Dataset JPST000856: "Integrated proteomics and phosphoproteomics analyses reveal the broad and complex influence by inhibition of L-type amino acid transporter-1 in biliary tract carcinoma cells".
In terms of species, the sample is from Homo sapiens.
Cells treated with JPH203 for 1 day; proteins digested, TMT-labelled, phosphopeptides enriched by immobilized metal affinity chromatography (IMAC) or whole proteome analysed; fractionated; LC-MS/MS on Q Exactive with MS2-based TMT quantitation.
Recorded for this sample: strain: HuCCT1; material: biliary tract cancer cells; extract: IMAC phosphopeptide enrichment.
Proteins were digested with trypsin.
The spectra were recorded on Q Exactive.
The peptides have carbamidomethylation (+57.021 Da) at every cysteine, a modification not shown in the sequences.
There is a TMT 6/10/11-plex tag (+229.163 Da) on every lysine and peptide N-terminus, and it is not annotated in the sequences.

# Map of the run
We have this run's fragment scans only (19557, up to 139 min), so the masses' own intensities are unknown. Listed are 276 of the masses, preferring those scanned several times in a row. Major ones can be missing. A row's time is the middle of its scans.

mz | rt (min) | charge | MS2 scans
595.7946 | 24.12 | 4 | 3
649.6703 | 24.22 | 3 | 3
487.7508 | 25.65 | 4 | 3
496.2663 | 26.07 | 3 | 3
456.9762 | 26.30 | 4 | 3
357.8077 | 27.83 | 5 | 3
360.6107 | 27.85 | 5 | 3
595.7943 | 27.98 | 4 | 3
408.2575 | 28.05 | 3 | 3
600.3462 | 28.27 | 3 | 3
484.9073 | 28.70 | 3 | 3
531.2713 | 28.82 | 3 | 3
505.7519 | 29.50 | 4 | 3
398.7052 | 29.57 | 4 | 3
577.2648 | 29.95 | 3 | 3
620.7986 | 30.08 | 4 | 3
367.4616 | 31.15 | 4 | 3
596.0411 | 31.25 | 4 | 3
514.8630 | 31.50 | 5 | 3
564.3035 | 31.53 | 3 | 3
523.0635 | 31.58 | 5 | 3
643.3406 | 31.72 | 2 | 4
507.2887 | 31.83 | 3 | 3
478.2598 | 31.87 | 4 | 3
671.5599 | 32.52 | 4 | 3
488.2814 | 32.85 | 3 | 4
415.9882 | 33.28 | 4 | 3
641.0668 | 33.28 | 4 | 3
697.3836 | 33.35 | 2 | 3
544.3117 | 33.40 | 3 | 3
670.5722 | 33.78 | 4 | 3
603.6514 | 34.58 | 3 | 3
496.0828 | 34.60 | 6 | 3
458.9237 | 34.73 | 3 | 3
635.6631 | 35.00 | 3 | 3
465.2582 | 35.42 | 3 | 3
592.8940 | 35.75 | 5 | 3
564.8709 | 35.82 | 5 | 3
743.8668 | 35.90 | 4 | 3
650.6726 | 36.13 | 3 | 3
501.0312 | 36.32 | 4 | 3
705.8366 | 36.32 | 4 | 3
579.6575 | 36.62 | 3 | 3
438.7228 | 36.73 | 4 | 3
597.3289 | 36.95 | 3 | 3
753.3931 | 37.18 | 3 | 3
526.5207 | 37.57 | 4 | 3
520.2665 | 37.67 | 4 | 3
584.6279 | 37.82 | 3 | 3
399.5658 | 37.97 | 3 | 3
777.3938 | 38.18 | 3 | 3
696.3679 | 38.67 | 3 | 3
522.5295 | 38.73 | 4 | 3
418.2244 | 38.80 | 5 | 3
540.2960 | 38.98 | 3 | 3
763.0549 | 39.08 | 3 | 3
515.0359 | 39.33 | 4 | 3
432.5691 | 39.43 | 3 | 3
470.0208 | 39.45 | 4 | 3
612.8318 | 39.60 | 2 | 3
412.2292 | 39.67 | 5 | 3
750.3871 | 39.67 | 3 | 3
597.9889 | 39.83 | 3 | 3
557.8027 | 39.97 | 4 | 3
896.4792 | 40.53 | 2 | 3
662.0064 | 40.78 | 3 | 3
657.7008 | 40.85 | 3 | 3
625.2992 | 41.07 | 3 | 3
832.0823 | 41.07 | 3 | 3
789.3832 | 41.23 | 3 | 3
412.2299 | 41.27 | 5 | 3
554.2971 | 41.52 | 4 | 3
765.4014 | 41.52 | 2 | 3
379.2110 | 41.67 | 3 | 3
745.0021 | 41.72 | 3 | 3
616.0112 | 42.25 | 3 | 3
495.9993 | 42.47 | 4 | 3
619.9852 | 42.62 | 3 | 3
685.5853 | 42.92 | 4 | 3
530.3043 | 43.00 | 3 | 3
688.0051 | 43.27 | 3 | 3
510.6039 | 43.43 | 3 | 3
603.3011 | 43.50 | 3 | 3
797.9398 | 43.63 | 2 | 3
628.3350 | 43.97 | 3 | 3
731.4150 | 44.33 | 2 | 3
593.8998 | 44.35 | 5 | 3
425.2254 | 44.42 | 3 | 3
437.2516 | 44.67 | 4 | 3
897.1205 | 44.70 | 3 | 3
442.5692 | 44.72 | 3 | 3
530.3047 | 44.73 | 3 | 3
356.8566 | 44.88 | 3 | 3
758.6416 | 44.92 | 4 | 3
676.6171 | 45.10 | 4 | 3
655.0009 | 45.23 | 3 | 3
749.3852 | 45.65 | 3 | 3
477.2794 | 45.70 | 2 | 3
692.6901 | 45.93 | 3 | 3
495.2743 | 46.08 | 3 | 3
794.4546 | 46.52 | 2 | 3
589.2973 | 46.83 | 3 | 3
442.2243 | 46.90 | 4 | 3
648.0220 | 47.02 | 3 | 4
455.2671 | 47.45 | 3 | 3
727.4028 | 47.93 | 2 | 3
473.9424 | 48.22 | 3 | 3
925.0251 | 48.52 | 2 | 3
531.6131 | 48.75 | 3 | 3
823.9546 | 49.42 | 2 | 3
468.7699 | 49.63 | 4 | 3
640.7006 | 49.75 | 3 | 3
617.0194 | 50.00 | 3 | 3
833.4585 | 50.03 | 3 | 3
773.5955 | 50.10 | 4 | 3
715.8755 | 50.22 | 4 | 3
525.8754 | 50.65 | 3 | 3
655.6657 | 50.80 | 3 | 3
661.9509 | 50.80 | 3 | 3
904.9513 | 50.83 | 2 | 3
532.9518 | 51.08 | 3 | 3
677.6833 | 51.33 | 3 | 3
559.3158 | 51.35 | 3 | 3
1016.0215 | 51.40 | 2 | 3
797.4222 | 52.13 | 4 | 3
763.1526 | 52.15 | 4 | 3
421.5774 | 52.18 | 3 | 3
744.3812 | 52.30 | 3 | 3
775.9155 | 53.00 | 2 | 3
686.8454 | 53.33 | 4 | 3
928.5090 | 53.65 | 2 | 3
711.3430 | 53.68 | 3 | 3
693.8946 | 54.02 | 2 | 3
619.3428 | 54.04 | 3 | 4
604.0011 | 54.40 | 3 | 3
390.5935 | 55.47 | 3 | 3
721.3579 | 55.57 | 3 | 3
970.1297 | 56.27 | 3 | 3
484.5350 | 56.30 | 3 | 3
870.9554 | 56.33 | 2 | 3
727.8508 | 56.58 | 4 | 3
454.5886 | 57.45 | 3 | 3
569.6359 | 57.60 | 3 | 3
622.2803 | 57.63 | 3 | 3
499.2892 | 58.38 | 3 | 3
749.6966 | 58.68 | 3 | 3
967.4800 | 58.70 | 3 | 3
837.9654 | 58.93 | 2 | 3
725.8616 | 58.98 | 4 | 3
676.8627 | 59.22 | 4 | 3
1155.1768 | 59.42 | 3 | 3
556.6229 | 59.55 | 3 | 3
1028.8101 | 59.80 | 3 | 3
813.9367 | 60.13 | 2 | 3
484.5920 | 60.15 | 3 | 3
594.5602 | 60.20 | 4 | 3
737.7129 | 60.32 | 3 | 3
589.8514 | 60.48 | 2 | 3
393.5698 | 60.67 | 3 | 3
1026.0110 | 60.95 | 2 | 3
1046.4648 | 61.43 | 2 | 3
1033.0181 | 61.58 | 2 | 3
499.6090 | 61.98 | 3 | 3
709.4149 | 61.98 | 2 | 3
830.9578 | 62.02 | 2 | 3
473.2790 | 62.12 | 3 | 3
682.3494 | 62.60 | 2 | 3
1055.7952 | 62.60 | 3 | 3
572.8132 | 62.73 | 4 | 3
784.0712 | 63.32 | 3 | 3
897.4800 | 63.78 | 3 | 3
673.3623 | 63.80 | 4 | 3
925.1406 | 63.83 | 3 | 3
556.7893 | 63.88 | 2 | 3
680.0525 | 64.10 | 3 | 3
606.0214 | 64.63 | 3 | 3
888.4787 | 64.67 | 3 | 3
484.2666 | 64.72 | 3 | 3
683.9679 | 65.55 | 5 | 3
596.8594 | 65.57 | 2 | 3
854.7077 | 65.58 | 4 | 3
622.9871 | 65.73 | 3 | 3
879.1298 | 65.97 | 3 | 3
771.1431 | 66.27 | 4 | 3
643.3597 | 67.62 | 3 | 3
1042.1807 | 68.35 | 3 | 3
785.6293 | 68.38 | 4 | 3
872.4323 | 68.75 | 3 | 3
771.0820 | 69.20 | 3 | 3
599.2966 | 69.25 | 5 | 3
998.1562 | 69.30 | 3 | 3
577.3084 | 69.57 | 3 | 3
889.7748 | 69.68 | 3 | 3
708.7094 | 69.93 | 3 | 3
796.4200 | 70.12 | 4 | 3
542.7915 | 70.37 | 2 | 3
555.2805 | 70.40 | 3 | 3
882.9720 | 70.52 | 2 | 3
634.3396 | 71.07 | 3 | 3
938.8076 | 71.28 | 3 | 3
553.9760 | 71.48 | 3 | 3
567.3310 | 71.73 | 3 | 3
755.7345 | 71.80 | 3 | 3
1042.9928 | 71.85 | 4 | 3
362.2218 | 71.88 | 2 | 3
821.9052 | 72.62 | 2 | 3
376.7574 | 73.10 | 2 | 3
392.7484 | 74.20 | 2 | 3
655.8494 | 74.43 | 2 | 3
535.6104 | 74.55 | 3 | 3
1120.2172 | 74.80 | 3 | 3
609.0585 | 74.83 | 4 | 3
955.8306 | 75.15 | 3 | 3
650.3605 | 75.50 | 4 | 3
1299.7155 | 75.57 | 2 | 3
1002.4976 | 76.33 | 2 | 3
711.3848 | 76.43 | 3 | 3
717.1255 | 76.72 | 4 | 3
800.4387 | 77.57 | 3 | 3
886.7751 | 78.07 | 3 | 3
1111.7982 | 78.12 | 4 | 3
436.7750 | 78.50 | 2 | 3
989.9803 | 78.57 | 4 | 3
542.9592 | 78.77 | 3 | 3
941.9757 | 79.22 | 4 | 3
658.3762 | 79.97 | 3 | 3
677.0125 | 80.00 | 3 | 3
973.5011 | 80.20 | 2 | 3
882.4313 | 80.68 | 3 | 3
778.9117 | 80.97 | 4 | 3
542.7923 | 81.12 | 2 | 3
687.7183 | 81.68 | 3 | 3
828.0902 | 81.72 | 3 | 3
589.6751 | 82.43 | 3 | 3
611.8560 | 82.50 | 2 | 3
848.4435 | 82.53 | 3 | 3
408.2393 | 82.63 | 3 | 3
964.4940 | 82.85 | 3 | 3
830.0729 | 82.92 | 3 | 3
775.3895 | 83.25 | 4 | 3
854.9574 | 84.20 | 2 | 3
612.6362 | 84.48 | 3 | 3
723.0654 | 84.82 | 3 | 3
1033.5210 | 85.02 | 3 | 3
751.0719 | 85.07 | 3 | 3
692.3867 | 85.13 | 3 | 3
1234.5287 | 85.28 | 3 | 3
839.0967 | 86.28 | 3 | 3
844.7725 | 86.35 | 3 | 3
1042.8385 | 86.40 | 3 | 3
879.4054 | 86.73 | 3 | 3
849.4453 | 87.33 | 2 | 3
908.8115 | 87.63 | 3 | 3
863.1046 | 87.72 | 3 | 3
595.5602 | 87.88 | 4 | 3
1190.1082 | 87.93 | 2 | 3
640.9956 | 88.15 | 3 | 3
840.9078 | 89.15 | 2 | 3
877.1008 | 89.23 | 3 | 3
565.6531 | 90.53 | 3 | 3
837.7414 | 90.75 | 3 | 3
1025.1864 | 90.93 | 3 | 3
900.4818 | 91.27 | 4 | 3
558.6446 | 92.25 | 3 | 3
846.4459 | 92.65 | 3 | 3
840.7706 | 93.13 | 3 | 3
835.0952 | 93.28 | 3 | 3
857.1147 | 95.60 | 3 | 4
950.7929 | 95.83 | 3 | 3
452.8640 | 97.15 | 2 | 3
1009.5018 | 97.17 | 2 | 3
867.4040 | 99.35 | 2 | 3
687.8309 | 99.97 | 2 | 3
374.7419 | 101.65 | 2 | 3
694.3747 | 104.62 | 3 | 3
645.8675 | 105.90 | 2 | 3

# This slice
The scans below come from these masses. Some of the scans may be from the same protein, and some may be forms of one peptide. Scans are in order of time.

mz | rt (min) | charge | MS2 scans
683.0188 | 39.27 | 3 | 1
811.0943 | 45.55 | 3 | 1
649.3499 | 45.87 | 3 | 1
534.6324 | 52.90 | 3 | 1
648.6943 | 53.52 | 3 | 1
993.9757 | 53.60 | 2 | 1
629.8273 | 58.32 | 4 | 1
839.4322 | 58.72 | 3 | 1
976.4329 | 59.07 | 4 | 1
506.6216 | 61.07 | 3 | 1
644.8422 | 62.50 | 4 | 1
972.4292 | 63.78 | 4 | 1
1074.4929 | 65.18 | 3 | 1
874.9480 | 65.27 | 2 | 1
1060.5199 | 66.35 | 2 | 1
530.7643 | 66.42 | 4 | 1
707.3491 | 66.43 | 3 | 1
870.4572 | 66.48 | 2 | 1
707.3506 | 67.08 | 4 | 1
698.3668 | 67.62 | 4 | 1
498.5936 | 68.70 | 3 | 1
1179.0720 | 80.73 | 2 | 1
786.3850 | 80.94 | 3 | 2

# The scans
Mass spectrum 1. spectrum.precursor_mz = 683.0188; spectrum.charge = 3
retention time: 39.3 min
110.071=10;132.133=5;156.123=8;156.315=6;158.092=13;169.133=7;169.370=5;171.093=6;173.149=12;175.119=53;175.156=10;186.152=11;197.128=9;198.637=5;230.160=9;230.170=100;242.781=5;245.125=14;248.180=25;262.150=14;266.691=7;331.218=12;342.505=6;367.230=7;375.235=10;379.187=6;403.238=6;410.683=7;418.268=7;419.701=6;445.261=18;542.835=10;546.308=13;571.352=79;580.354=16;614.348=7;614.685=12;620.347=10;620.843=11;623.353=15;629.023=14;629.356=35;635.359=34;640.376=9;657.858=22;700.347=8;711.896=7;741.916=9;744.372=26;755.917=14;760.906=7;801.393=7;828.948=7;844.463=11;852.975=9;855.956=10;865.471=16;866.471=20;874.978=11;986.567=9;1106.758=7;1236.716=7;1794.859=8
Proposed sequence: unassigned

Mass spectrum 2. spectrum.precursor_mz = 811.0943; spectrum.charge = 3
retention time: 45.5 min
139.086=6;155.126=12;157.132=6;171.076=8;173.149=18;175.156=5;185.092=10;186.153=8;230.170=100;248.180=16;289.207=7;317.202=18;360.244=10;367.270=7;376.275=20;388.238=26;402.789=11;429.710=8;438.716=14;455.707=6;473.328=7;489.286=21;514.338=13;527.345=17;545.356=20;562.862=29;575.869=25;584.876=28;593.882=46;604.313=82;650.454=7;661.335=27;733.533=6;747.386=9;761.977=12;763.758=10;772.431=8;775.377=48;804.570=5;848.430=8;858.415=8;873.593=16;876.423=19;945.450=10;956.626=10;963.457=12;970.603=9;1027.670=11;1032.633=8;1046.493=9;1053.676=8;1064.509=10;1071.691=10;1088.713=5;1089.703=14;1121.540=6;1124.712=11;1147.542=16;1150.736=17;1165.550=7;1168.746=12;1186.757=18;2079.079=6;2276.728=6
Proposed sequence: SATDGNTSTT(+79.97)PPTSAKK (prob. 95%)
From: Cullin-4B (CUL4B, Q13620)
Marked peaks: 230.170 is tag ion, 289.207 is a(1), 317.202 is b(1), 360.244 is a(2), 367.270 is y(2)^2+, 376.275 is y(1), 388.238 is b(2), 402.789 is y(3)^2+, 489.286 is b(3), 545.356 is y(6)^2+, 584.876 is y(7)-H2O^2+, 593.882 is y(7)^2+, 604.313 is b(4), 661.335 is b(5), 733.533 is y(2), 747.386 is a(6), 775.377 is b(6), 804.570 is y(3), 848.430 is a(7), 858.415 is b(7)-H2O, 873.593 is y(4)-H2O, 876.423 is b(7), 945.450 is b(8)-H2O, 963.457 is b(8), 1046.493 is b(9)-H2O, 1064.509 is b(9), 1071.691 is y(6)-H2O, 1089.703 is y(6), 1147.542 is b(10)-H3PO4, 1168.746 is y(7)-H2O, 1186.757 is y(7)

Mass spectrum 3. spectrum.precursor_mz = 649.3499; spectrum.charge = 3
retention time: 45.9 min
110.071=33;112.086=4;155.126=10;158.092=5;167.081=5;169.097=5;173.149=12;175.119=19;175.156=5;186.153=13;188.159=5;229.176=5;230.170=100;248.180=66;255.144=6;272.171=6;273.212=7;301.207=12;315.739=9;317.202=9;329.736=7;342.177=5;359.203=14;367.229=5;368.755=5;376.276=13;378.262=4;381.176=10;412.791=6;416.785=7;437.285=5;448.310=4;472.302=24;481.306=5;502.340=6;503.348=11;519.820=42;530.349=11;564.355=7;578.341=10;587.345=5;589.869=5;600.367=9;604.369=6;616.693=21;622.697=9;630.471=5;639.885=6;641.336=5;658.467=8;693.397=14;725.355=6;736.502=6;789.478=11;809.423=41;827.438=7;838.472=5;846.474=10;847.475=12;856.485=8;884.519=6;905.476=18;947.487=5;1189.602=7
Proposed sequence: SVSKT(+79.97)PDESTK (prob. 75%); alternatively SVS(+79.97)KTPDESTK (prob. 15%)
The site of the modification is ambiguous.
From: Ankyrin repeat and LEM domain-containing protein 2 (ANKLE2, Q86XL3)
Marked peaks for the leading candidate: 230.170 is tag ion, 317.202 is b(1), 376.276 is y(1), 472.302 is b(5)-H3PO4^2+, 564.355 is y(3), 578.341 is b(7)-H3PO4^2+, 616.693 is precursor-H3PO4^3+, 693.397 is y(4), 905.476 is y(6)

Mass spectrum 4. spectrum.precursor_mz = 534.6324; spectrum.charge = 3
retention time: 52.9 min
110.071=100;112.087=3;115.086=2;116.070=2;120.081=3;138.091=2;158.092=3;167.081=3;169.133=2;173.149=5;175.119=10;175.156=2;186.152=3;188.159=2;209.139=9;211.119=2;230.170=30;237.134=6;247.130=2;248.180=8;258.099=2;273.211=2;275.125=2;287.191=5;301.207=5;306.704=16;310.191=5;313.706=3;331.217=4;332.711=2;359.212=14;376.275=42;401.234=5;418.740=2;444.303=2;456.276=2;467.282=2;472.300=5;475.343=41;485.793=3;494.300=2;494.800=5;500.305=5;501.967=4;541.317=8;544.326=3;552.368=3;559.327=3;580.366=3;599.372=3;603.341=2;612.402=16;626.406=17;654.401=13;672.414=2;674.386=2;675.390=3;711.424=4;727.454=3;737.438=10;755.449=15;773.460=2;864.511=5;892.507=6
Proposed sequence: EISIT(+79.97)HHVK (prob. 98%)
From: Ribosomal protein S6 kinase alpha-1 (RPS6KA1, Q15418)
Marked peaks: 110.071 is Imm-H, 209.139 is int. HV-CO, 230.170 is tag ion, 237.134 is int. HV, 247.130 is int. HH-CO, 275.125 is int. HH, 306.704 is y(3)^2+, 331.217 is a(1), 359.212 is b(1), 376.275 is y(1), 444.303 is a(2), 472.300 is b(2), 475.343 is y(2), 501.967 is precursor-H3PO4^3+, 541.317 is b(3)-H2O, 559.327 is b(3), 612.402 is y(3), 654.401 is b(4)-H2O, 672.414 is b(4), 755.449 is b(5)-H3PO4, 892.507 is b(6)-H3PO4

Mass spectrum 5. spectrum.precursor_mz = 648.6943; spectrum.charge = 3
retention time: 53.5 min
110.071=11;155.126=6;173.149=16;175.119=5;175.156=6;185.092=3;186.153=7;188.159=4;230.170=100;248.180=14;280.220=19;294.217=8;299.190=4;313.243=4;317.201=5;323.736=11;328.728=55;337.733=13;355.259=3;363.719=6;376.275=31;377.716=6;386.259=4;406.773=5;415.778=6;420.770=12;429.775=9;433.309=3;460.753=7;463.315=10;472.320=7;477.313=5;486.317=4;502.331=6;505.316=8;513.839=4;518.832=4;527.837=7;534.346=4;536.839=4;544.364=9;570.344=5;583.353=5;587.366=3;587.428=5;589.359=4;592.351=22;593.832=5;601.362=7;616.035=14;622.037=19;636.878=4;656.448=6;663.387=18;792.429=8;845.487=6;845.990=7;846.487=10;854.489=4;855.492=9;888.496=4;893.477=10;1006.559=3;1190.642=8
Proposed sequence: KS(+79.97)PSLTEASEK (prob. 99%)
From: DNA cross-link repair 1A protein (DCLRE1A, Q6PJP8)
Marked peaks: 230.170 is tag ion, 294.217 is b(1)^2+, 328.728 is b(2)-H3PO4^2+, 376.275 is y(1), 377.716 is b(2)^2+, 420.770 is b(4)-H3PO4^2+, 460.753 is b(4)-H2O^2+, 477.313 is b(5)-H3PO4^2+, 505.316 is y(2), 527.837 is b(6)-H3PO4^2+, 587.428 is b(1), 592.351 is y(3), 616.035 is precursor-H3PO4^3+, 656.448 is b(2)-H3PO4, 663.387 is y(4), 792.429 is y(5), 893.477 is y(6), 1006.559 is y(7), 1190.642 is y(9)

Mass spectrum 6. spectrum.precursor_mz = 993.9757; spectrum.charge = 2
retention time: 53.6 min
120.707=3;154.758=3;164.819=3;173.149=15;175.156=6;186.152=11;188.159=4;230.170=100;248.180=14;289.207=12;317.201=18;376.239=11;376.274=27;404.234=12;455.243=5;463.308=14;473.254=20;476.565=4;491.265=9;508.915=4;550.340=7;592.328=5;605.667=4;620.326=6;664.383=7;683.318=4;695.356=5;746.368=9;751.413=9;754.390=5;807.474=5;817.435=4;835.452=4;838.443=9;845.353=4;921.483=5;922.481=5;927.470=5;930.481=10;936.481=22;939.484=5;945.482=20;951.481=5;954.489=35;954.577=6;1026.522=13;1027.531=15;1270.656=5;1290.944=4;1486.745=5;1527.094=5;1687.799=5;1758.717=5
Proposed sequence: SSSFGS(+79.97)VSTSSNSSK (prob. 95%)
From: Sorting nexin-16 (SNX16, P57768)
Marked peaks: 230.170 is tag ion, 289.207 is a(1), 317.201 is b(1), 376.239 is a(2), 376.274 is y(1), 404.234 is b(2), 463.308 is y(2), 473.254 is b(3)-H2O, 491.265 is b(3), 550.340 is y(3), 620.326 is b(4)-H2O, 664.383 is y(4), 695.356 is b(5), 751.413 is y(5), 838.443 is y(6), 921.483 is y(7)-H2O, 922.481 is y(7)-H2O isotope, 939.484 is y(7), 1026.522 is y(8), 1027.531 is y(8) isotope

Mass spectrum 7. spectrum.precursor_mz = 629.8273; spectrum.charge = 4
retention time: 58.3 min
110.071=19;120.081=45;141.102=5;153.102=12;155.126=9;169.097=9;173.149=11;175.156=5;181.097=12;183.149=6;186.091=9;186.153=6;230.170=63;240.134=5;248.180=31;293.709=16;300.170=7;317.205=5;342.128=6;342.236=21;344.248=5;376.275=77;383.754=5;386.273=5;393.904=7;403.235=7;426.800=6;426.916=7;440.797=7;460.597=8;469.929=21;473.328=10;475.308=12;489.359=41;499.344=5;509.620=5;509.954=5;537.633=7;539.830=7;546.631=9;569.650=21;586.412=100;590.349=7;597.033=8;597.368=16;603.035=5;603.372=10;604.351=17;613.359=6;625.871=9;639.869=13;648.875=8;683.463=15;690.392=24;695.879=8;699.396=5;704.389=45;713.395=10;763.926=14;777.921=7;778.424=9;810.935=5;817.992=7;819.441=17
Proposed sequence: RKHS(+79.97)EEAEFT(+79.97)PPLK (prob. 99%)
From: DNA-directed RNA polymerase I subunit RPA43 (POLR1F, Q3B726)
Marked peaks: 110.071 is Imm-H, 120.081 is Imm-F, 230.170 is tag ion, 293.709 is y(3)^2+, 342.236 is y(4)^2+, 376.275 is y(1), 383.754 is y(5)-H3PO4^2+, 386.273 is b(1), 440.797 is b(3)^2+, 475.308 is b(4)-H3PO4^2+, 489.359 is y(2), 539.830 is b(5)-H3PO4^2+, 586.412 is y(3), 604.351 is b(6)-H3PO4^2+, 639.869 is b(7)-H3PO4^2+, 683.463 is y(4), 704.389 is b(8)-H3PO4^2+, 777.921 is b(9)-H3PO4^2+, 778.424 is b(9)-H3PO4^2+ isotope

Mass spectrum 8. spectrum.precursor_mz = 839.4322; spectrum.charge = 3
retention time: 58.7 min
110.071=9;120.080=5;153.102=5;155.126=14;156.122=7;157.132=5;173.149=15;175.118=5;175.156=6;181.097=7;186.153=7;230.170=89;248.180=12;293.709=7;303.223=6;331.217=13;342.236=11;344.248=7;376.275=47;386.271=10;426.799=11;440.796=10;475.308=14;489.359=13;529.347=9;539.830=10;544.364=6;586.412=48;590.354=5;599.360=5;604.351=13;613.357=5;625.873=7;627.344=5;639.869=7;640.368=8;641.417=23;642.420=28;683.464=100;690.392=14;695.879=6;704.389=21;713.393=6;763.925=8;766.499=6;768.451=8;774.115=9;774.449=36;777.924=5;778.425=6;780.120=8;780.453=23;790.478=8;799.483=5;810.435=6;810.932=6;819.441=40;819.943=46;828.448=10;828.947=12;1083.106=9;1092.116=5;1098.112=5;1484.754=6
Same neutral mass as scan 7, at another charge and at about the same time. Shared peaks include that scan's b(1), b(3)^2+, y(1), y(2), y(3), y(3)^2+, y(4) and y(4)^2+.
Proposed sequence: RKHS(+79.97)EEAEFT(+79.97)PPLK (prob. 99%)
From: DNA-directed RNA polymerase I subunit RPA43 (POLR1F, Q3B726)
Marked peaks: 110.071 is Imm-H, 120.080 is Imm-F, 230.170 is tag ion, 293.709 is y(3)^2+, 342.236 is y(4)^2+, 376.275 is y(1), 386.271 is b(1), 440.796 is b(3)^2+, 475.308 is b(4)-H3PO4^2+, 489.359 is y(2), 539.830 is b(5)-H3PO4^2+, 586.412 is y(3), 604.351 is b(6)-H3PO4^2+, 639.869 is b(7)-H3PO4^2+, 640.368 is b(7)-H3PO4^2+ isotope, 683.464 is y(4), 704.389 is b(8)-H3PO4^2+, 766.499 is y(5)-H3PO4, 777.924 is b(9)-H3PO4^2+, 778.425 is b(9)-H3PO4^2+ isotope

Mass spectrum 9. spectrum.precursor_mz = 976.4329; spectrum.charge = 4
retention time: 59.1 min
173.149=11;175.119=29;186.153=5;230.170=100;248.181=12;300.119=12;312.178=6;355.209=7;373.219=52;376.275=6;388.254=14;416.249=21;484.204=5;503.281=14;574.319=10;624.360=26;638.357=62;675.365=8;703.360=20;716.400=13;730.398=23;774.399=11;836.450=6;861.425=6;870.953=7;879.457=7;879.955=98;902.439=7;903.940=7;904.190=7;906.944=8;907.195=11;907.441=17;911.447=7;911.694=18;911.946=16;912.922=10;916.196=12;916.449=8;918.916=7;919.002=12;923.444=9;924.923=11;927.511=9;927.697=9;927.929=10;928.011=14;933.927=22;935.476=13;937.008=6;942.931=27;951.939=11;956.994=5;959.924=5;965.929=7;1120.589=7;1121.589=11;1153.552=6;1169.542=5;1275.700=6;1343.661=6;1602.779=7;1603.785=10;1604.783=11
Proposed sequence: WSAEASGKPSPSDPGSGTATM(+15.99)MNS(+79.97)SSRGSS(+79.97)PTR (prob. 20%); alternatively WSAEASGKPSPSDPGS(+79.97)GTATM(+15.99)MNSSSRGSS(+79.97)PTR (prob. 10%); alternatively WSAEASGKPSPSDPGSGTAT(+79.97)M(+15.99)MNSSSRGSS(+79.97)PTR (prob. 10%); alternatively WSAEASGKPSPSDPGSGT(+79.97)ATM(+15.99)MNSSSRGSS(+79.97)PTR (prob. 10%)
The site of the modification is ambiguous.
From: Transport and Golgi organization protein 1 homolog (MIA3, Q5JRA6), if the peptide is right
Marked peaks for the leading candidate: 175.119 is y(1), 230.170 is tag ion, 300.119 is int. PSD, 355.209 is y(3)-H2O, 373.219 is y(3), 388.254 is a(1), 416.249 is b(1), 484.204 is int. PSPSD, 503.281 is b(2), 574.319 is b(3), 638.357 is b(8)^2+, 675.365 is a(4), 703.360 is b(4), 730.398 is b(10)^2+, 774.399 is b(5), 861.425 is b(6), 870.953 is b(13)-H2O^2+, 879.955 is b(13)^2+, 951.939 is precursor-H3PO4^4+, 956.994 is b(15)^2+, 1275.700 is b(8)

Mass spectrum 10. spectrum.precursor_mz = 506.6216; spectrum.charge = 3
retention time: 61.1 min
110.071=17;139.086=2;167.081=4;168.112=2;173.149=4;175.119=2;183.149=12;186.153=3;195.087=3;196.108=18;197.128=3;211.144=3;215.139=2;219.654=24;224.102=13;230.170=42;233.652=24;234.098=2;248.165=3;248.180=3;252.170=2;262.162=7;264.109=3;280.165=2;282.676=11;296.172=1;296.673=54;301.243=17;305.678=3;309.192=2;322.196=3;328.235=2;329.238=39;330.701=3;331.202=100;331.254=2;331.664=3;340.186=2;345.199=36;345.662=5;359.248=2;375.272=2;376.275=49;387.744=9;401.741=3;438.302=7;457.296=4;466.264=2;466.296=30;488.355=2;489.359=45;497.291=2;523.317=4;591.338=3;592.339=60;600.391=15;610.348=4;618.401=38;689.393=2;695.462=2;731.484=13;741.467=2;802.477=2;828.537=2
Proposed sequence: VHGS(+79.97)PLELK (prob. 99%)
From: LIM and calponin homology domains-containing protein 1 (LIMCH1, Q9UPQ0)
Marked peaks: 110.071 is Imm-H, 183.149 is int. PL-CO, 195.087 is int. HG, 211.144 is int. PL, 230.170 is tag ion, 233.652 is b(2)^2+, 262.162 is b(3)^2+, 296.673 is b(4)-H3PO4^2+, 301.243 is a(1), 329.238 is b(1), 340.186 is int. PLE, 345.199 is b(5)-H3PO4^2+, 345.662 is b(4)^2+, 359.248 is y(1)-NH3, 376.275 is y(1), 401.741 is b(6)-H3PO4^2+, 438.302 is a(2), 466.264 is b(7)-H3PO4^2+, 466.296 is b(2), 489.359 is y(2), 523.317 is b(3), 592.339 is b(4)-H3PO4, 600.391 is y(3)-H2O, 618.401 is y(3), 689.393 is b(5)-H3PO4, 731.484 is y(4), 802.477 is b(6)-H3PO4, 828.537 is y(5)

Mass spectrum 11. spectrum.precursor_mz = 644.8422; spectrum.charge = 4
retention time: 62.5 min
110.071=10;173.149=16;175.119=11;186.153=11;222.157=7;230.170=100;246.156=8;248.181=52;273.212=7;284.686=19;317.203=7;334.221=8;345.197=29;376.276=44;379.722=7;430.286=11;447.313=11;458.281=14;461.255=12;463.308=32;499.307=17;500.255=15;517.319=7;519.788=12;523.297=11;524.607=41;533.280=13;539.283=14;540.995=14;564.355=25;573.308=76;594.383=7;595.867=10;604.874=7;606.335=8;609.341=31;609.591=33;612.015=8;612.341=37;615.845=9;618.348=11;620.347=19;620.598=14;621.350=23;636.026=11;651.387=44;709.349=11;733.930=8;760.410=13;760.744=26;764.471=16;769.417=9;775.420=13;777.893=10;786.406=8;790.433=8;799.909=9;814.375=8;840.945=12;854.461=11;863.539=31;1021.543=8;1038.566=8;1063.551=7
Proposed sequence: DLDTS(+79.97)DRKEDVLSTSK (prob. 70%); alternatively DLDT(+79.97)SDRKEDVLSTSK (prob. 25%)
The site of the modification is ambiguous.
From: RecQ-like DNA helicase BLM (BLM, P54132)
Marked peaks for the leading candidate: 230.170 is tag ion, 317.203 is a(1), 345.197 is b(1), 376.276 is y(1), 430.286 is a(2), 458.281 is b(2), 463.308 is y(2), 540.995 is y(10)^3+, 564.355 is y(3), 573.308 is b(3), 620.347 is precursor-H3PO4^4+, 620.598 is precursor-H3PO4^4+ isotope, 651.387 is y(4), 764.471 is y(5), 863.539 is y(6)

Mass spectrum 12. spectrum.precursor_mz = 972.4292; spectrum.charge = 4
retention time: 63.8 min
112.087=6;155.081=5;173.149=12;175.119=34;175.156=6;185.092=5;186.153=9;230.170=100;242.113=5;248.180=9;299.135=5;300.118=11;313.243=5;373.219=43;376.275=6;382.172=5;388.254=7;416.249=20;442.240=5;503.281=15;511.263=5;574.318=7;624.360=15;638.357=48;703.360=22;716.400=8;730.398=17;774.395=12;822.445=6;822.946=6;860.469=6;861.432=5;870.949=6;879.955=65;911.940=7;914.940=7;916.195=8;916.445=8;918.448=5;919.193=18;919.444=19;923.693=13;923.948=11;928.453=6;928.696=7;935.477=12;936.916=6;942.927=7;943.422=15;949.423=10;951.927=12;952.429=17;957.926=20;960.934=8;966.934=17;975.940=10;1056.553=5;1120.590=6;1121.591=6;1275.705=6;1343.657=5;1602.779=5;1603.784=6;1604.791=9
Proposed sequence: WSAEASGKPSPSDPGSGTATMMNS(+79.97)SSRGSS(+79.97)PTR (prob. 15%); alternatively WSAEASGKPSPS(+79.97)DPGSGTATMMNSSSRGSS(+79.97)PTR (prob. 15%); alternatively WSAEASGKPSPSDPGSGTATMMNSSSRGS(+79.97)S(+79.97)PTR (prob. 10%); alternatively WSAEASGKPSPSDPGS(+79.97)GTATMMNSSSRGSS(+79.97)PTR (prob. 10%)
The site of the modification is ambiguous.
From: Transport and Golgi organization protein 1 homolog (MIA3, Q5JRA6), if the peptide is right
Marked peaks for the leading candidate: 112.087 is Imm-R-NH3, 175.119 is y(1), 230.170 is tag ion, 242.113 is int. PGS, 299.135 is int. PGSG, 300.118 is int. PSD, 373.219 is y(3), 388.254 is a(1), 416.249 is b(1), 442.240 is y(4)-H3PO4, 503.281 is b(2), 574.318 is b(3), 638.357 is b(8)^2+, 703.360 is b(4), 730.398 is b(10)^2+, 774.395 is b(5), 822.445 is b(12)^2+, 822.946 is b(12)^2+ isotope, 861.432 is b(6), 870.949 is b(13)-H2O^2+, 879.955 is b(13)^2+, 918.448 is b(7), 1275.705 is b(8)

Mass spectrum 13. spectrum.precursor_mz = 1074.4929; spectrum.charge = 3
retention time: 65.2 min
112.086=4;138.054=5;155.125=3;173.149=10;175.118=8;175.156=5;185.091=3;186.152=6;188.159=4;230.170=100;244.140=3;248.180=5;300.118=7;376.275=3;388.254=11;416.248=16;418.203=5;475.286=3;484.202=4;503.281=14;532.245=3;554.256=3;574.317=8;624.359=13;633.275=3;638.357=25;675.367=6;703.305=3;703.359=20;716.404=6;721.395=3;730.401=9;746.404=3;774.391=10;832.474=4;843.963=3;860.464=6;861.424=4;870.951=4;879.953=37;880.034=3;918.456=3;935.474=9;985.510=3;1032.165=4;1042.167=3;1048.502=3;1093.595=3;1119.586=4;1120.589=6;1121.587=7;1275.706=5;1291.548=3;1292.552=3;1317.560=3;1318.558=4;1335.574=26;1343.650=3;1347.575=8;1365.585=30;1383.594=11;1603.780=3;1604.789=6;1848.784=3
Proposed sequence: WSAEASGKPSPSDPGSGTATMMNSSS(+79.97)R (prob. 70%); alternatively WSAEASGKPSPSDPGSGTATMMNS(+79.97)SSR (prob. 15%); alternatively WSAEASGKPSPSDPGSGTATMMNSS(+79.97)SR (prob. 10%)
The site of the modification is ambiguous.
From: Transport and Golgi organization protein 1 homolog (MIA3, Q5JRA6)
Marked peaks for the leading candidate: 112.086 is Imm-R-NH3, 175.118 is y(1), 185.091 is int. PS, 230.170 is tag ion, 244.140 is y(2)-H3PO4, 300.118 is int. PSD, 388.254 is a(1), 416.248 is b(1), 418.203 is y(4)-H3PO4, 475.286 is a(2), 484.202 is int. PSPSD, 503.281 is b(2), 532.245 is y(5)-H3PO4, 574.317 is b(3), 638.357 is b(8)^2+, 675.367 is a(4), 703.359 is b(4), 721.395 is b(10)-H2O^2+, 730.401 is b(10)^2+, 746.404 is a(5), 774.391 is b(5), 861.424 is b(6), 870.951 is b(13)-H2O^2+, 879.953 is b(13)^2+, 918.456 is b(7), 1275.706 is b(8), 1365.585 is y(14)-H3PO4, 1848.784 is y(19)-H3PO4

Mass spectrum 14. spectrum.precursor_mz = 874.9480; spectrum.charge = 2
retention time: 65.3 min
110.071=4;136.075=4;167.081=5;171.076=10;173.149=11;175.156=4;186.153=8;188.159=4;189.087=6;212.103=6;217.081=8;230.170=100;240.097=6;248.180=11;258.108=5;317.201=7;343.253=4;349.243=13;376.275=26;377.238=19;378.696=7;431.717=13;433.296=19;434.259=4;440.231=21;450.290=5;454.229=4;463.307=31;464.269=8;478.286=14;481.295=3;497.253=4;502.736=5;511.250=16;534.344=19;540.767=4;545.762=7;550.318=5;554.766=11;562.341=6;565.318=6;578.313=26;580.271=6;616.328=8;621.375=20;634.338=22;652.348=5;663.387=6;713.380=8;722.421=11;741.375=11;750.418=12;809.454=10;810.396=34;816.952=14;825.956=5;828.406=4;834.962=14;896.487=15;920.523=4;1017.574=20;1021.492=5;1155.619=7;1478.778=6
Proposed sequence: SNIS(+79.97)VYEVDGK (prob. 25%); alternatively PY(+79.97)SVGSDLSASK (prob. 25%); alternatively SNISVY(+79.97)EVDGK (prob. 5%)
From: Histone acetyltransferase KAT8 (KAT8, Q9H7Z6), if the peptide is right
Marked peaks for the leading candidate: 136.075 is Imm-Y, 230.170 is tag ion, 317.201 is b(1), 376.275 is y(1), 433.296 is y(2), 810.396 is b(5), 825.956 is precursor-H3PO4^2+

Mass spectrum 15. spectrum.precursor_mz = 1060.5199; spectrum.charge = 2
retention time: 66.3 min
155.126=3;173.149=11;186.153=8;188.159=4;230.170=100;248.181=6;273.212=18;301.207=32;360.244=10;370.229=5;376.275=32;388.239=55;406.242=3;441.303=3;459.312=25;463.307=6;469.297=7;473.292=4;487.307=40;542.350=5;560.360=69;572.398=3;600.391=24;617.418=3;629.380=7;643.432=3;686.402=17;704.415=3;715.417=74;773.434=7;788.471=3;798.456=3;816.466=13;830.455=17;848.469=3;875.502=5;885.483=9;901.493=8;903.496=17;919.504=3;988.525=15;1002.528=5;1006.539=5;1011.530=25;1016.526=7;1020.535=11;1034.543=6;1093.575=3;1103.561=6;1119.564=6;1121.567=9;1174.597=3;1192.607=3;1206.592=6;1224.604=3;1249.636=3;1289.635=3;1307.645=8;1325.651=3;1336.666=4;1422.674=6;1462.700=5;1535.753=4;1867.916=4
Proposed sequence: ASVLDTSMSAGSGS(+79.97)PSK (prob. 98%)
From: LIM and calponin homology domains-containing protein 1 (LIMCH1, Q9UPQ0)
Marked peaks: 230.170 is tag ion, 273.212 is a(1), 301.207 is b(1), 360.244 is a(2), 370.229 is b(2)-H2O, 376.275 is y(1), 388.239 is b(2), 459.312 is a(3), 463.307 is y(2), 469.297 is b(3)-H2O, 487.307 is b(3), 542.350 is y(3)-H2O, 560.360 is y(3), 572.398 is a(4), 600.391 is b(4), 629.380 is y(4)-H3PO4, 686.402 is y(5)-H3PO4, 715.417 is b(5), 773.434 is y(6)-H3PO4, 788.471 is a(6), 798.456 is b(6)-H2O, 816.466 is b(6), 830.455 is y(7)-H3PO4, 875.502 is a(7), 885.483 is b(7)-H2O, 901.493 is y(8)-H3PO4, 903.496 is b(7), 988.525 is y(9)-H3PO4, 1006.539 is a(8), 1011.530 is precursor-H3PO4^2+, 1016.526 is b(8)-H2O, 1034.543 is b(8), 1093.575 is a(9), 1103.561 is b(9)-H2O, 1119.564 is y(10)-H3PO4, 1121.567 is b(9), 1174.597 is b(10)-H2O, 1192.607 is b(10), 1206.592 is y(11)-H3PO4, 1249.636 is b(11), 1307.645 is y(12)-H3PO4, 1336.666 is b(12), 1422.674 is y(13)-H3PO4, 1462.700 is b(14)-H3PO4, 1535.753 is y(14)-H3PO4

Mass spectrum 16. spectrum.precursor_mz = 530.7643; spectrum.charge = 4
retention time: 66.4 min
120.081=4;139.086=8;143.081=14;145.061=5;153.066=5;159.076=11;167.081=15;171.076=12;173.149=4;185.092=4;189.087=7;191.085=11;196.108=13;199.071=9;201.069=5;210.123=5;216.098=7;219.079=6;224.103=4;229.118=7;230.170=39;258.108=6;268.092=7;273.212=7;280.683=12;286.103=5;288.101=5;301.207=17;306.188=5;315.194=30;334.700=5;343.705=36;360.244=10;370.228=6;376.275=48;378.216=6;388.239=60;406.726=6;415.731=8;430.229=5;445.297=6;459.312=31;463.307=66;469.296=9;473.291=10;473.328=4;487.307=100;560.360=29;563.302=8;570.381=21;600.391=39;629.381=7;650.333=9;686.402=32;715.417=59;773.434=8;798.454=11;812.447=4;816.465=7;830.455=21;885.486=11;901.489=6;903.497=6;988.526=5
The same neutral mass as scan 15, in a different charge state and at about the same time. Shared peaks include that scan's b(3), b(4), b(5), b(6), b(7), y(1), y(2) and y(3).
Proposed sequence: ASVLDTSMSAGSGS(+79.97)PSK (prob. 99%)
From: LIM and calponin homology domains-containing protein 1 (LIMCH1, Q9UPQ0)
Marked peaks: 145.061 is int. GS, 159.076 is int. SA, 167.081 is int. PS-H2O, 171.076 is int. TS-H2O, 185.092 is int. PS, 189.087 is int. TS, 191.085 is int. SM-CO, 201.069 is int. SM-H2O, 216.098 is int. SAG, 219.079 is int. SM, 229.118 is int. LD, 230.170 is tag ion, 273.212 is a(1), 280.683 is y(3)^2+, 301.207 is b(1), 315.194 is y(4)-H3PO4^2+, 343.705 is y(5)-H3PO4^2+, 360.244 is a(2), 370.228 is b(2)-H2O, 376.275 is y(1), 388.239 is b(2), 415.731 is y(7)-H3PO4^2+, 445.297 is y(2)-H2O, 459.312 is a(3), 463.307 is y(2), 469.296 is b(3)-H2O, 487.307 is b(3), 560.360 is y(3), 600.391 is b(4), 629.381 is y(4)-H3PO4, 686.402 is y(5)-H3PO4, 715.417 is b(5), 773.434 is y(6)-H3PO4, 798.454 is b(6)-H2O, 816.465 is b(6), 830.455 is y(7)-H3PO4, 885.486 is b(7)-H2O, 901.489 is y(8)-H3PO4, 903.497 is b(7), 988.526 is y(9)-H3PO4

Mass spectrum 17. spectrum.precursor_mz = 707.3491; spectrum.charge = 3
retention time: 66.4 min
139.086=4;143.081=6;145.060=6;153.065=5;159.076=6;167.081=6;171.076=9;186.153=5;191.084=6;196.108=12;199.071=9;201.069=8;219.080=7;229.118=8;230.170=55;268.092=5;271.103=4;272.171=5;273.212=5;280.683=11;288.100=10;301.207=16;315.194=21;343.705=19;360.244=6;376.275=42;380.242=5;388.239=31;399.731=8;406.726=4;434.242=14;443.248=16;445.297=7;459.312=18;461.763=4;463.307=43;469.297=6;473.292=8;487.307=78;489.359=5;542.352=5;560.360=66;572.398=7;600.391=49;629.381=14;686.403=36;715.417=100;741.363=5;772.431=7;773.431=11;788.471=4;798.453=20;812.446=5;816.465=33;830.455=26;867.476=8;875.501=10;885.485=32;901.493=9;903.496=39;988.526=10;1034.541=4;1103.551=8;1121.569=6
Same neutral mass as scan 15, at another charge and at about the same time. Recurring here: that scan's b(5), b(6), b(7), b(8), b(9), y(1), y(2) and y(3).
Proposed sequence: ASVLDTSMSAGSGS(+79.97)PSK (prob. 99%)
From: LIM and calponin homology domains-containing protein 1 (LIMCH1, Q9UPQ0)
Marked peaks: 145.060 is int. GS, 159.076 is int. SA, 191.084 is int. SM-CO, 201.069 is int. SM-H2O, 219.080 is int. SM, 229.118 is int. LD, 230.170 is tag ion, 272.171 is y(3)-NH3^2+, 273.212 is a(1), 280.683 is y(3)^2+, 301.207 is b(1), 315.194 is y(4)-H3PO4^2+, 343.705 is y(5)-H3PO4^2+, 360.244 is a(2), 376.275 is y(1), 388.239 is b(2), 445.297 is y(2)-H2O, 459.312 is a(3), 463.307 is y(2), 469.297 is b(3)-H2O, 487.307 is b(3), 542.352 is y(3)-H2O, 560.360 is y(3), 572.398 is a(4), 600.391 is b(4), 629.381 is y(4)-H3PO4, 686.403 is y(5)-H3PO4, 715.417 is b(5), 773.431 is y(6)-H3PO4, 788.471 is a(6), 798.453 is b(6)-H2O, 816.465 is b(6), 830.455 is y(7)-H3PO4, 875.501 is a(7), 885.485 is b(7)-H2O, 901.493 is y(8)-H3PO4, 903.496 is b(7), 988.526 is y(9)-H3PO4, 1034.541 is b(8), 1103.551 is b(9)-H2O, 1121.569 is b(9)

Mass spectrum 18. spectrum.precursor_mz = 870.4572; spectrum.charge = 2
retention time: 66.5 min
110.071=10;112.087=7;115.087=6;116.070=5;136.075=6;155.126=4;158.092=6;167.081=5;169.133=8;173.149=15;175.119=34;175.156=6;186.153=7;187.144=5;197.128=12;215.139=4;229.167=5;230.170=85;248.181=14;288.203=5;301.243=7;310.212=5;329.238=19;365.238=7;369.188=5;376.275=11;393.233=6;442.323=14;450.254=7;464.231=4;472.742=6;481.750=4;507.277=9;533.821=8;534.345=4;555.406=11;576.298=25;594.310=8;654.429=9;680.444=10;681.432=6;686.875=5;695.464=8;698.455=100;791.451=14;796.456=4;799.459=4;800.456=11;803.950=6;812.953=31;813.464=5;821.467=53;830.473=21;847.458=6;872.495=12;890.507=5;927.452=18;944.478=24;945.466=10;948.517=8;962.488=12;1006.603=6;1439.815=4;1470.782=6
Proposed sequence: YGGS(+79.97)PRDPVLTLR (prob. 90%); alternatively YGGSPRDPVLT(+79.97)LR (prob. 5%)
The site of the modification is ambiguous.
From: Ankyrin repeat and LEM domain-containing protein 2 (ANKLE2, Q86XL3)
Marked peaks for the leading candidate: 112.087 is Imm-R-NH3, 136.075 is Imm-Y, 158.092 is y(1)-NH3, 175.119 is y(1), 230.170 is tag ion, 288.203 is y(2), 310.212 is int. PVL, 365.238 is a(1), 369.188 is int. PRD, 393.233 is b(1), 450.254 is b(2), 472.742 is b(7)-H3PO4^2+, 507.277 is b(3), 533.821 is y(9)^2+, 576.298 is b(4)-H3PO4, 680.444 is y(6)-H2O, 681.432 is y(6)-NH3, 698.455 is y(6), 796.456 is y(7)-NH3, 821.467 is precursor-H3PO4^2+, 944.478 is b(7)-H3PO4

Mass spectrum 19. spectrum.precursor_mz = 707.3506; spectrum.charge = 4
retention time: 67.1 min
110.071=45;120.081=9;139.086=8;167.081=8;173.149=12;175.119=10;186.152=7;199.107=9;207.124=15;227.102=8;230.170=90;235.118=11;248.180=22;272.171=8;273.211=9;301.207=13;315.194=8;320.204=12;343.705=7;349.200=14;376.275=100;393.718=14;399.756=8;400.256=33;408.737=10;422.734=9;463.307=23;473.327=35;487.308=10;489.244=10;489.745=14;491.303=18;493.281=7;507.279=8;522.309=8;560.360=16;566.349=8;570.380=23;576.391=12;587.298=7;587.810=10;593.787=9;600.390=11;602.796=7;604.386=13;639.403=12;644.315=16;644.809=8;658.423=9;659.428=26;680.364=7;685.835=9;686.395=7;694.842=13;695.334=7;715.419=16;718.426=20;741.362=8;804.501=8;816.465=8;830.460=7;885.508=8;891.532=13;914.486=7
Proposed sequence: RLGDDNLCNTPHLPPCS(+79.97)PPK (prob. 85%); alternatively RLGDDNLCNT(+79.97)PHLPPCSPPK (prob. 10%)
The site of the modification is ambiguous.
From: Cell division control protein 6 homolog (CDC6, Q99741)
Marked peaks for the leading candidate: 110.071 is Imm-H, 230.170 is tag ion, 320.204 is y(4)-H3PO4^2+, 376.275 is y(1), 393.718 is b(5)^2+, 473.327 is y(2), 507.279 is b(7)^2+, 570.380 is y(3), 587.298 is b(8)^2+, 602.796 is y(8)^2+, 639.403 is y(4)-H3PO4, 644.315 is b(9)^2+, 685.835 is b(10)-H2O^2+, 694.842 is b(10)^2+

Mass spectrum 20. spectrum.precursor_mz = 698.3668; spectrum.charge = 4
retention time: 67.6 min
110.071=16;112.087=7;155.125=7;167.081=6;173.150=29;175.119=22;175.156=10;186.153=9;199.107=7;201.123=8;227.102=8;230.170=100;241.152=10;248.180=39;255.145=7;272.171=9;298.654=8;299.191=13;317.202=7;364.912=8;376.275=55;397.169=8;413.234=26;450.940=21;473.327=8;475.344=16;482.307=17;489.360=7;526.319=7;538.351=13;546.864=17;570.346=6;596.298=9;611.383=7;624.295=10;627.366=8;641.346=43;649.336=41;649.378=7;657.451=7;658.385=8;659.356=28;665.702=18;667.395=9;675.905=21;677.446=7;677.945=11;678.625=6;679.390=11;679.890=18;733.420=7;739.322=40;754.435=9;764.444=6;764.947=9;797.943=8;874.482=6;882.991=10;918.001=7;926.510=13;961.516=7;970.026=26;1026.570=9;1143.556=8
Proposed sequence: S(+79.97)NIDISSGLEDEEPKRPLPR (prob. 99%)
From: Membrane-associated phosphatidylinositol transfer protein 3 (PITPNM3, Q9BZ71)
Marked peaks: 112.087 is Imm-R-NH3, 175.119 is y(1), 199.107 is int. EP-CO, 201.123 is int. IS, 227.102 is int. EP, 230.170 is tag ion, 255.145 is y(2)-NH3, 272.171 is y(2), 364.912 is y(7)^3+, 397.169 is b(1), 413.234 is b(2)-H3PO4, 450.940 is y(9)^3+, 482.307 is y(4), 526.319 is b(3)-H3PO4, 538.351 is y(7)-NH3^2+, 546.864 is y(7)^2+, 596.298 is a(3), 611.383 is y(8)^2+, 624.295 is b(3), 641.346 is b(4)-H3PO4, 667.395 is y(9)-NH3^2+, 675.905 is y(9)^2+, 733.420 is y(10)^2+, 739.322 is b(4), 754.435 is b(5)-H3PO4, 797.943 is y(11)^2+, 874.482 is y(13)-NH3^2+, 882.991 is y(13)^2+, 918.001 is y(14)-NH3^2+, 926.510 is y(14)^2+, 961.516 is y(15)-NH3^2+, 970.026 is y(15)^2+, 1026.570 is y(16)^2+

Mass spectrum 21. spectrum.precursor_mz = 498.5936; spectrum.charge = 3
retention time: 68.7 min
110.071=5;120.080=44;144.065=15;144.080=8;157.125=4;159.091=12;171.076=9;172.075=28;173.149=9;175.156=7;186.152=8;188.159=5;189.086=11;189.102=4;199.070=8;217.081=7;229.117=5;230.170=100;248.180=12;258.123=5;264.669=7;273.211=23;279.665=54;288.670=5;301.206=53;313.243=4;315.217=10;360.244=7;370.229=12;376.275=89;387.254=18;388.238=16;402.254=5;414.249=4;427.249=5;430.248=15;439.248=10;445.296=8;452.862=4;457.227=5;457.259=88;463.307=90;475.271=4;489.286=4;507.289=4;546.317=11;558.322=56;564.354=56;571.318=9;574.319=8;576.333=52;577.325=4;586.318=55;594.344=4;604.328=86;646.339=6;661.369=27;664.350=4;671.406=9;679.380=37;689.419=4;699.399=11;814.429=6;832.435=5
Proposed sequence: ASS(+79.97)FLDTSK (prob. 99%)
From: DmX-like protein 1 (DMXL1, Q9Y485)
Marked peaks: 120.080 is Imm-F, 171.076 is int. TS-H2O, 189.086 is int. TS, 199.070 is int. DT-H2O, 217.081 is int. DT, 229.117 is int. LD, 230.170 is tag ion, 273.211 is a(1), 301.206 is b(1), 360.244 is a(2), 370.229 is b(2)-H2O, 376.275 is y(1), 388.238 is b(2), 445.296 is y(2)-H2O, 457.259 is b(3)-H3PO4, 463.307 is y(2), 564.354 is y(3), 604.328 is b(4)-H3PO4, 661.369 is y(4)-H2O, 679.380 is y(4), 832.435 is b(6)-H3PO4

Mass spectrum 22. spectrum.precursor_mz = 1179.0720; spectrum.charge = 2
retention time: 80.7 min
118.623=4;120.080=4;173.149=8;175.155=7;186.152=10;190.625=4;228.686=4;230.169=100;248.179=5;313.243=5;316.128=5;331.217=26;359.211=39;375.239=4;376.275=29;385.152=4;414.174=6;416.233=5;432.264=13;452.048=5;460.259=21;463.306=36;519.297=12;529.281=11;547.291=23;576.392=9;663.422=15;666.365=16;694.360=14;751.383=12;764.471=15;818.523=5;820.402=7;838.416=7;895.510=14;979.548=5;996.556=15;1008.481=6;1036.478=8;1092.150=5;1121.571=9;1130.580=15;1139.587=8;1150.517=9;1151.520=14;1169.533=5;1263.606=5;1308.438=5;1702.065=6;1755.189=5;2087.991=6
Proposed sequence: ETSFGSS(+79.97)ENITMTSLSK (prob. 90%); alternatively ETSFGS(+79.97)SENITMTSLSK (prob. 5%)
The site of the modification is ambiguous.
From: Synergin gamma (SYNRG, Q9UMZ2)
Marked peaks for the leading candidate: 120.080 is Imm-F, 230.169 is tag ion, 331.217 is a(1), 359.211 is b(1), 376.275 is y(1), 432.264 is a(2), 460.259 is b(2), 463.306 is y(2), 519.297 is a(3), 529.281 is b(3)-H2O, 547.291 is b(3), 576.392 is y(3), 663.422 is y(4), 666.365 is a(4), 694.360 is b(4), 751.383 is b(5), 764.471 is y(5), 820.402 is b(6)-H2O, 838.416 is b(6), 895.510 is y(6), 996.556 is y(7), 1036.478 is b(8)-H3PO4, 1150.517 is b(9)-H3PO4, 1263.606 is b(10)-H3PO4

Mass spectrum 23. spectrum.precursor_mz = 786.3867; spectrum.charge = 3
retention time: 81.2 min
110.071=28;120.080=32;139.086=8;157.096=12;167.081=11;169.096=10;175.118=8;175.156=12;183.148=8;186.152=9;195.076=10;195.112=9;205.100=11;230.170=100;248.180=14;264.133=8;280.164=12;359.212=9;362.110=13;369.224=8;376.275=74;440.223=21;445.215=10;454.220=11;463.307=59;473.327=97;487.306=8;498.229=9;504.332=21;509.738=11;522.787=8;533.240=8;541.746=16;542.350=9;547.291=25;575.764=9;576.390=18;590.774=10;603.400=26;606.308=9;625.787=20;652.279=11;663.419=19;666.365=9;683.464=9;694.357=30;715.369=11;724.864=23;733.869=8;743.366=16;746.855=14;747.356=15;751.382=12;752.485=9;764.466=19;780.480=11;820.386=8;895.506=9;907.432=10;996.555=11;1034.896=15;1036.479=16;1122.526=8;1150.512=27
The same neutral mass as scan 22, in a different charge state and at about the same time. A modification may sit on another residue here, which would move the fragments between the two sites. The peaks in common include scan 22's b(5), y(1), y(2), y(3), y(4), y(5), y(6) and y(7).
Proposed sequence: ETSFGS(+79.97)SENITMTSLSK (prob. 60%); alternatively ETSFGSS(+79.97)ENITMTSLSK (prob. 40%)
The site of the modification is ambiguous.
From: Synergin gamma (SYNRG, Q9UMZ2)
Marked peaks for the leading candidate: 120.080 is Imm-F, 230.170 is tag ion, 359.212 is b(1), 376.275 is y(1), 463.307 is y(2), 547.291 is b(3), 576.390 is y(3), 663.419 is y(4), 666.365 is a(4), 694.357 is b(4), 751.382 is b(5), 764.466 is y(5), 895.506 is y(6), 907.432 is b(7)-H3PO4, 996.555 is y(7), 1036.479 is b(8)-H3PO4, 1150.512 is b(9)-H3PO4

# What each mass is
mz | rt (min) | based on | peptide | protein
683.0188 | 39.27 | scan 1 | no label | -
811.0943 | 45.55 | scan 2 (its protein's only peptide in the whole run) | SATDGNTSTT(+79.97)PPTSAKK | CUL4B (rests on one peptide)
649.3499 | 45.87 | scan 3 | SVSKT(+79.97)PDESTK (site uncertain) | ANKLE2
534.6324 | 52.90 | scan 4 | EISIT(+79.97)HHVK | RPS6KA1
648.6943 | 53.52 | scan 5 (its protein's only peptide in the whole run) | KS(+79.97)PSLTEASEK | DCLRE1A (rests on one peptide)
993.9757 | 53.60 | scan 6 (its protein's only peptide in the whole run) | SSSFGS(+79.97)VSTSSNSSK | SNX16 (rests on one peptide)
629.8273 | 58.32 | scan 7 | RKHS(+79.97)EEAEFT(+79.97)PPLK | POLR1F
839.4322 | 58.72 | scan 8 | RKHS(+79.97)EEAEFT(+79.97)PPLK | POLR1F
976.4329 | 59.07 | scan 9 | WSAEASGKPSPSDPGSGTATM(+15.99)MNS(+79.97)SSRGSS(+79.97)PTR (only a guess) | MIA3, if the peptide is right
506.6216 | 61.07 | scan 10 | VHGS(+79.97)PLELK | LIMCH1
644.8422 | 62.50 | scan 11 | DLDTS(+79.97)DRKEDVLSTSK (site uncertain) | BLM
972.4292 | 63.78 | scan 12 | WSAEASGKPSPSDPGSGTATMMNS(+79.97)SSRGSS(+79.97)PTR (only a guess) | MIA3, if the peptide is right
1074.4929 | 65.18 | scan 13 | WSAEASGKPSPSDPGSGTATMMNSSS(+79.97)R (site uncertain) | MIA3
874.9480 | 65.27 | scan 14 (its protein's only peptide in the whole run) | SNIS(+79.97)VYEVDGK (only a guess) | KAT8, if the peptide is right (rests on one peptide)
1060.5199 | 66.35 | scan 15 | ASVLDTSMSAGSGS(+79.97)PSK | LIMCH1
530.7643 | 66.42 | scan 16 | ASVLDTSMSAGSGS(+79.97)PSK | LIMCH1
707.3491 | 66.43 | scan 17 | ASVLDTSMSAGSGS(+79.97)PSK | LIMCH1
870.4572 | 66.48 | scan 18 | YGGS(+79.97)PRDPVLTLR (site uncertain) | ANKLE2
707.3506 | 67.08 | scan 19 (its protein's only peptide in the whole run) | RLGDDNLCNTPHLPPCS(+79.97)PPK (site uncertain) | CDC6 (rests on one peptide)
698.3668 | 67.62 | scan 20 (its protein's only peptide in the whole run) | S(+79.97)NIDISSGLEDEEPKRPLPR | PITPNM3 (rests on one peptide)
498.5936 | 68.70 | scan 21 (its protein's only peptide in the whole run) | ASS(+79.97)FLDTSK | DMXL1 (rests on one peptide)
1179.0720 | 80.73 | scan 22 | ETSFGSS(+79.97)ENITMTSLSK (site uncertain) | SYNRG
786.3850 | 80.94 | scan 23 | ETSFGS(+79.97)SENITMTSLSK (site uncertain) | SYNRG

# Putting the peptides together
- Scans 3 and 18: 2 peptides of Ankyrin repeat and LEM domain-containing protein 2 (ANKLE2, Q86XL3). These scans cover residues 509-521 and 747-757 of its 938 residues.
- Scans 10, 15, 16 and 17: 2 peptides of LIM and calponin homology domains-containing protein 1 (LIMCH1, Q9UPQ0). These scans cover residues 510-526 and 598-606 of its 1083 residues.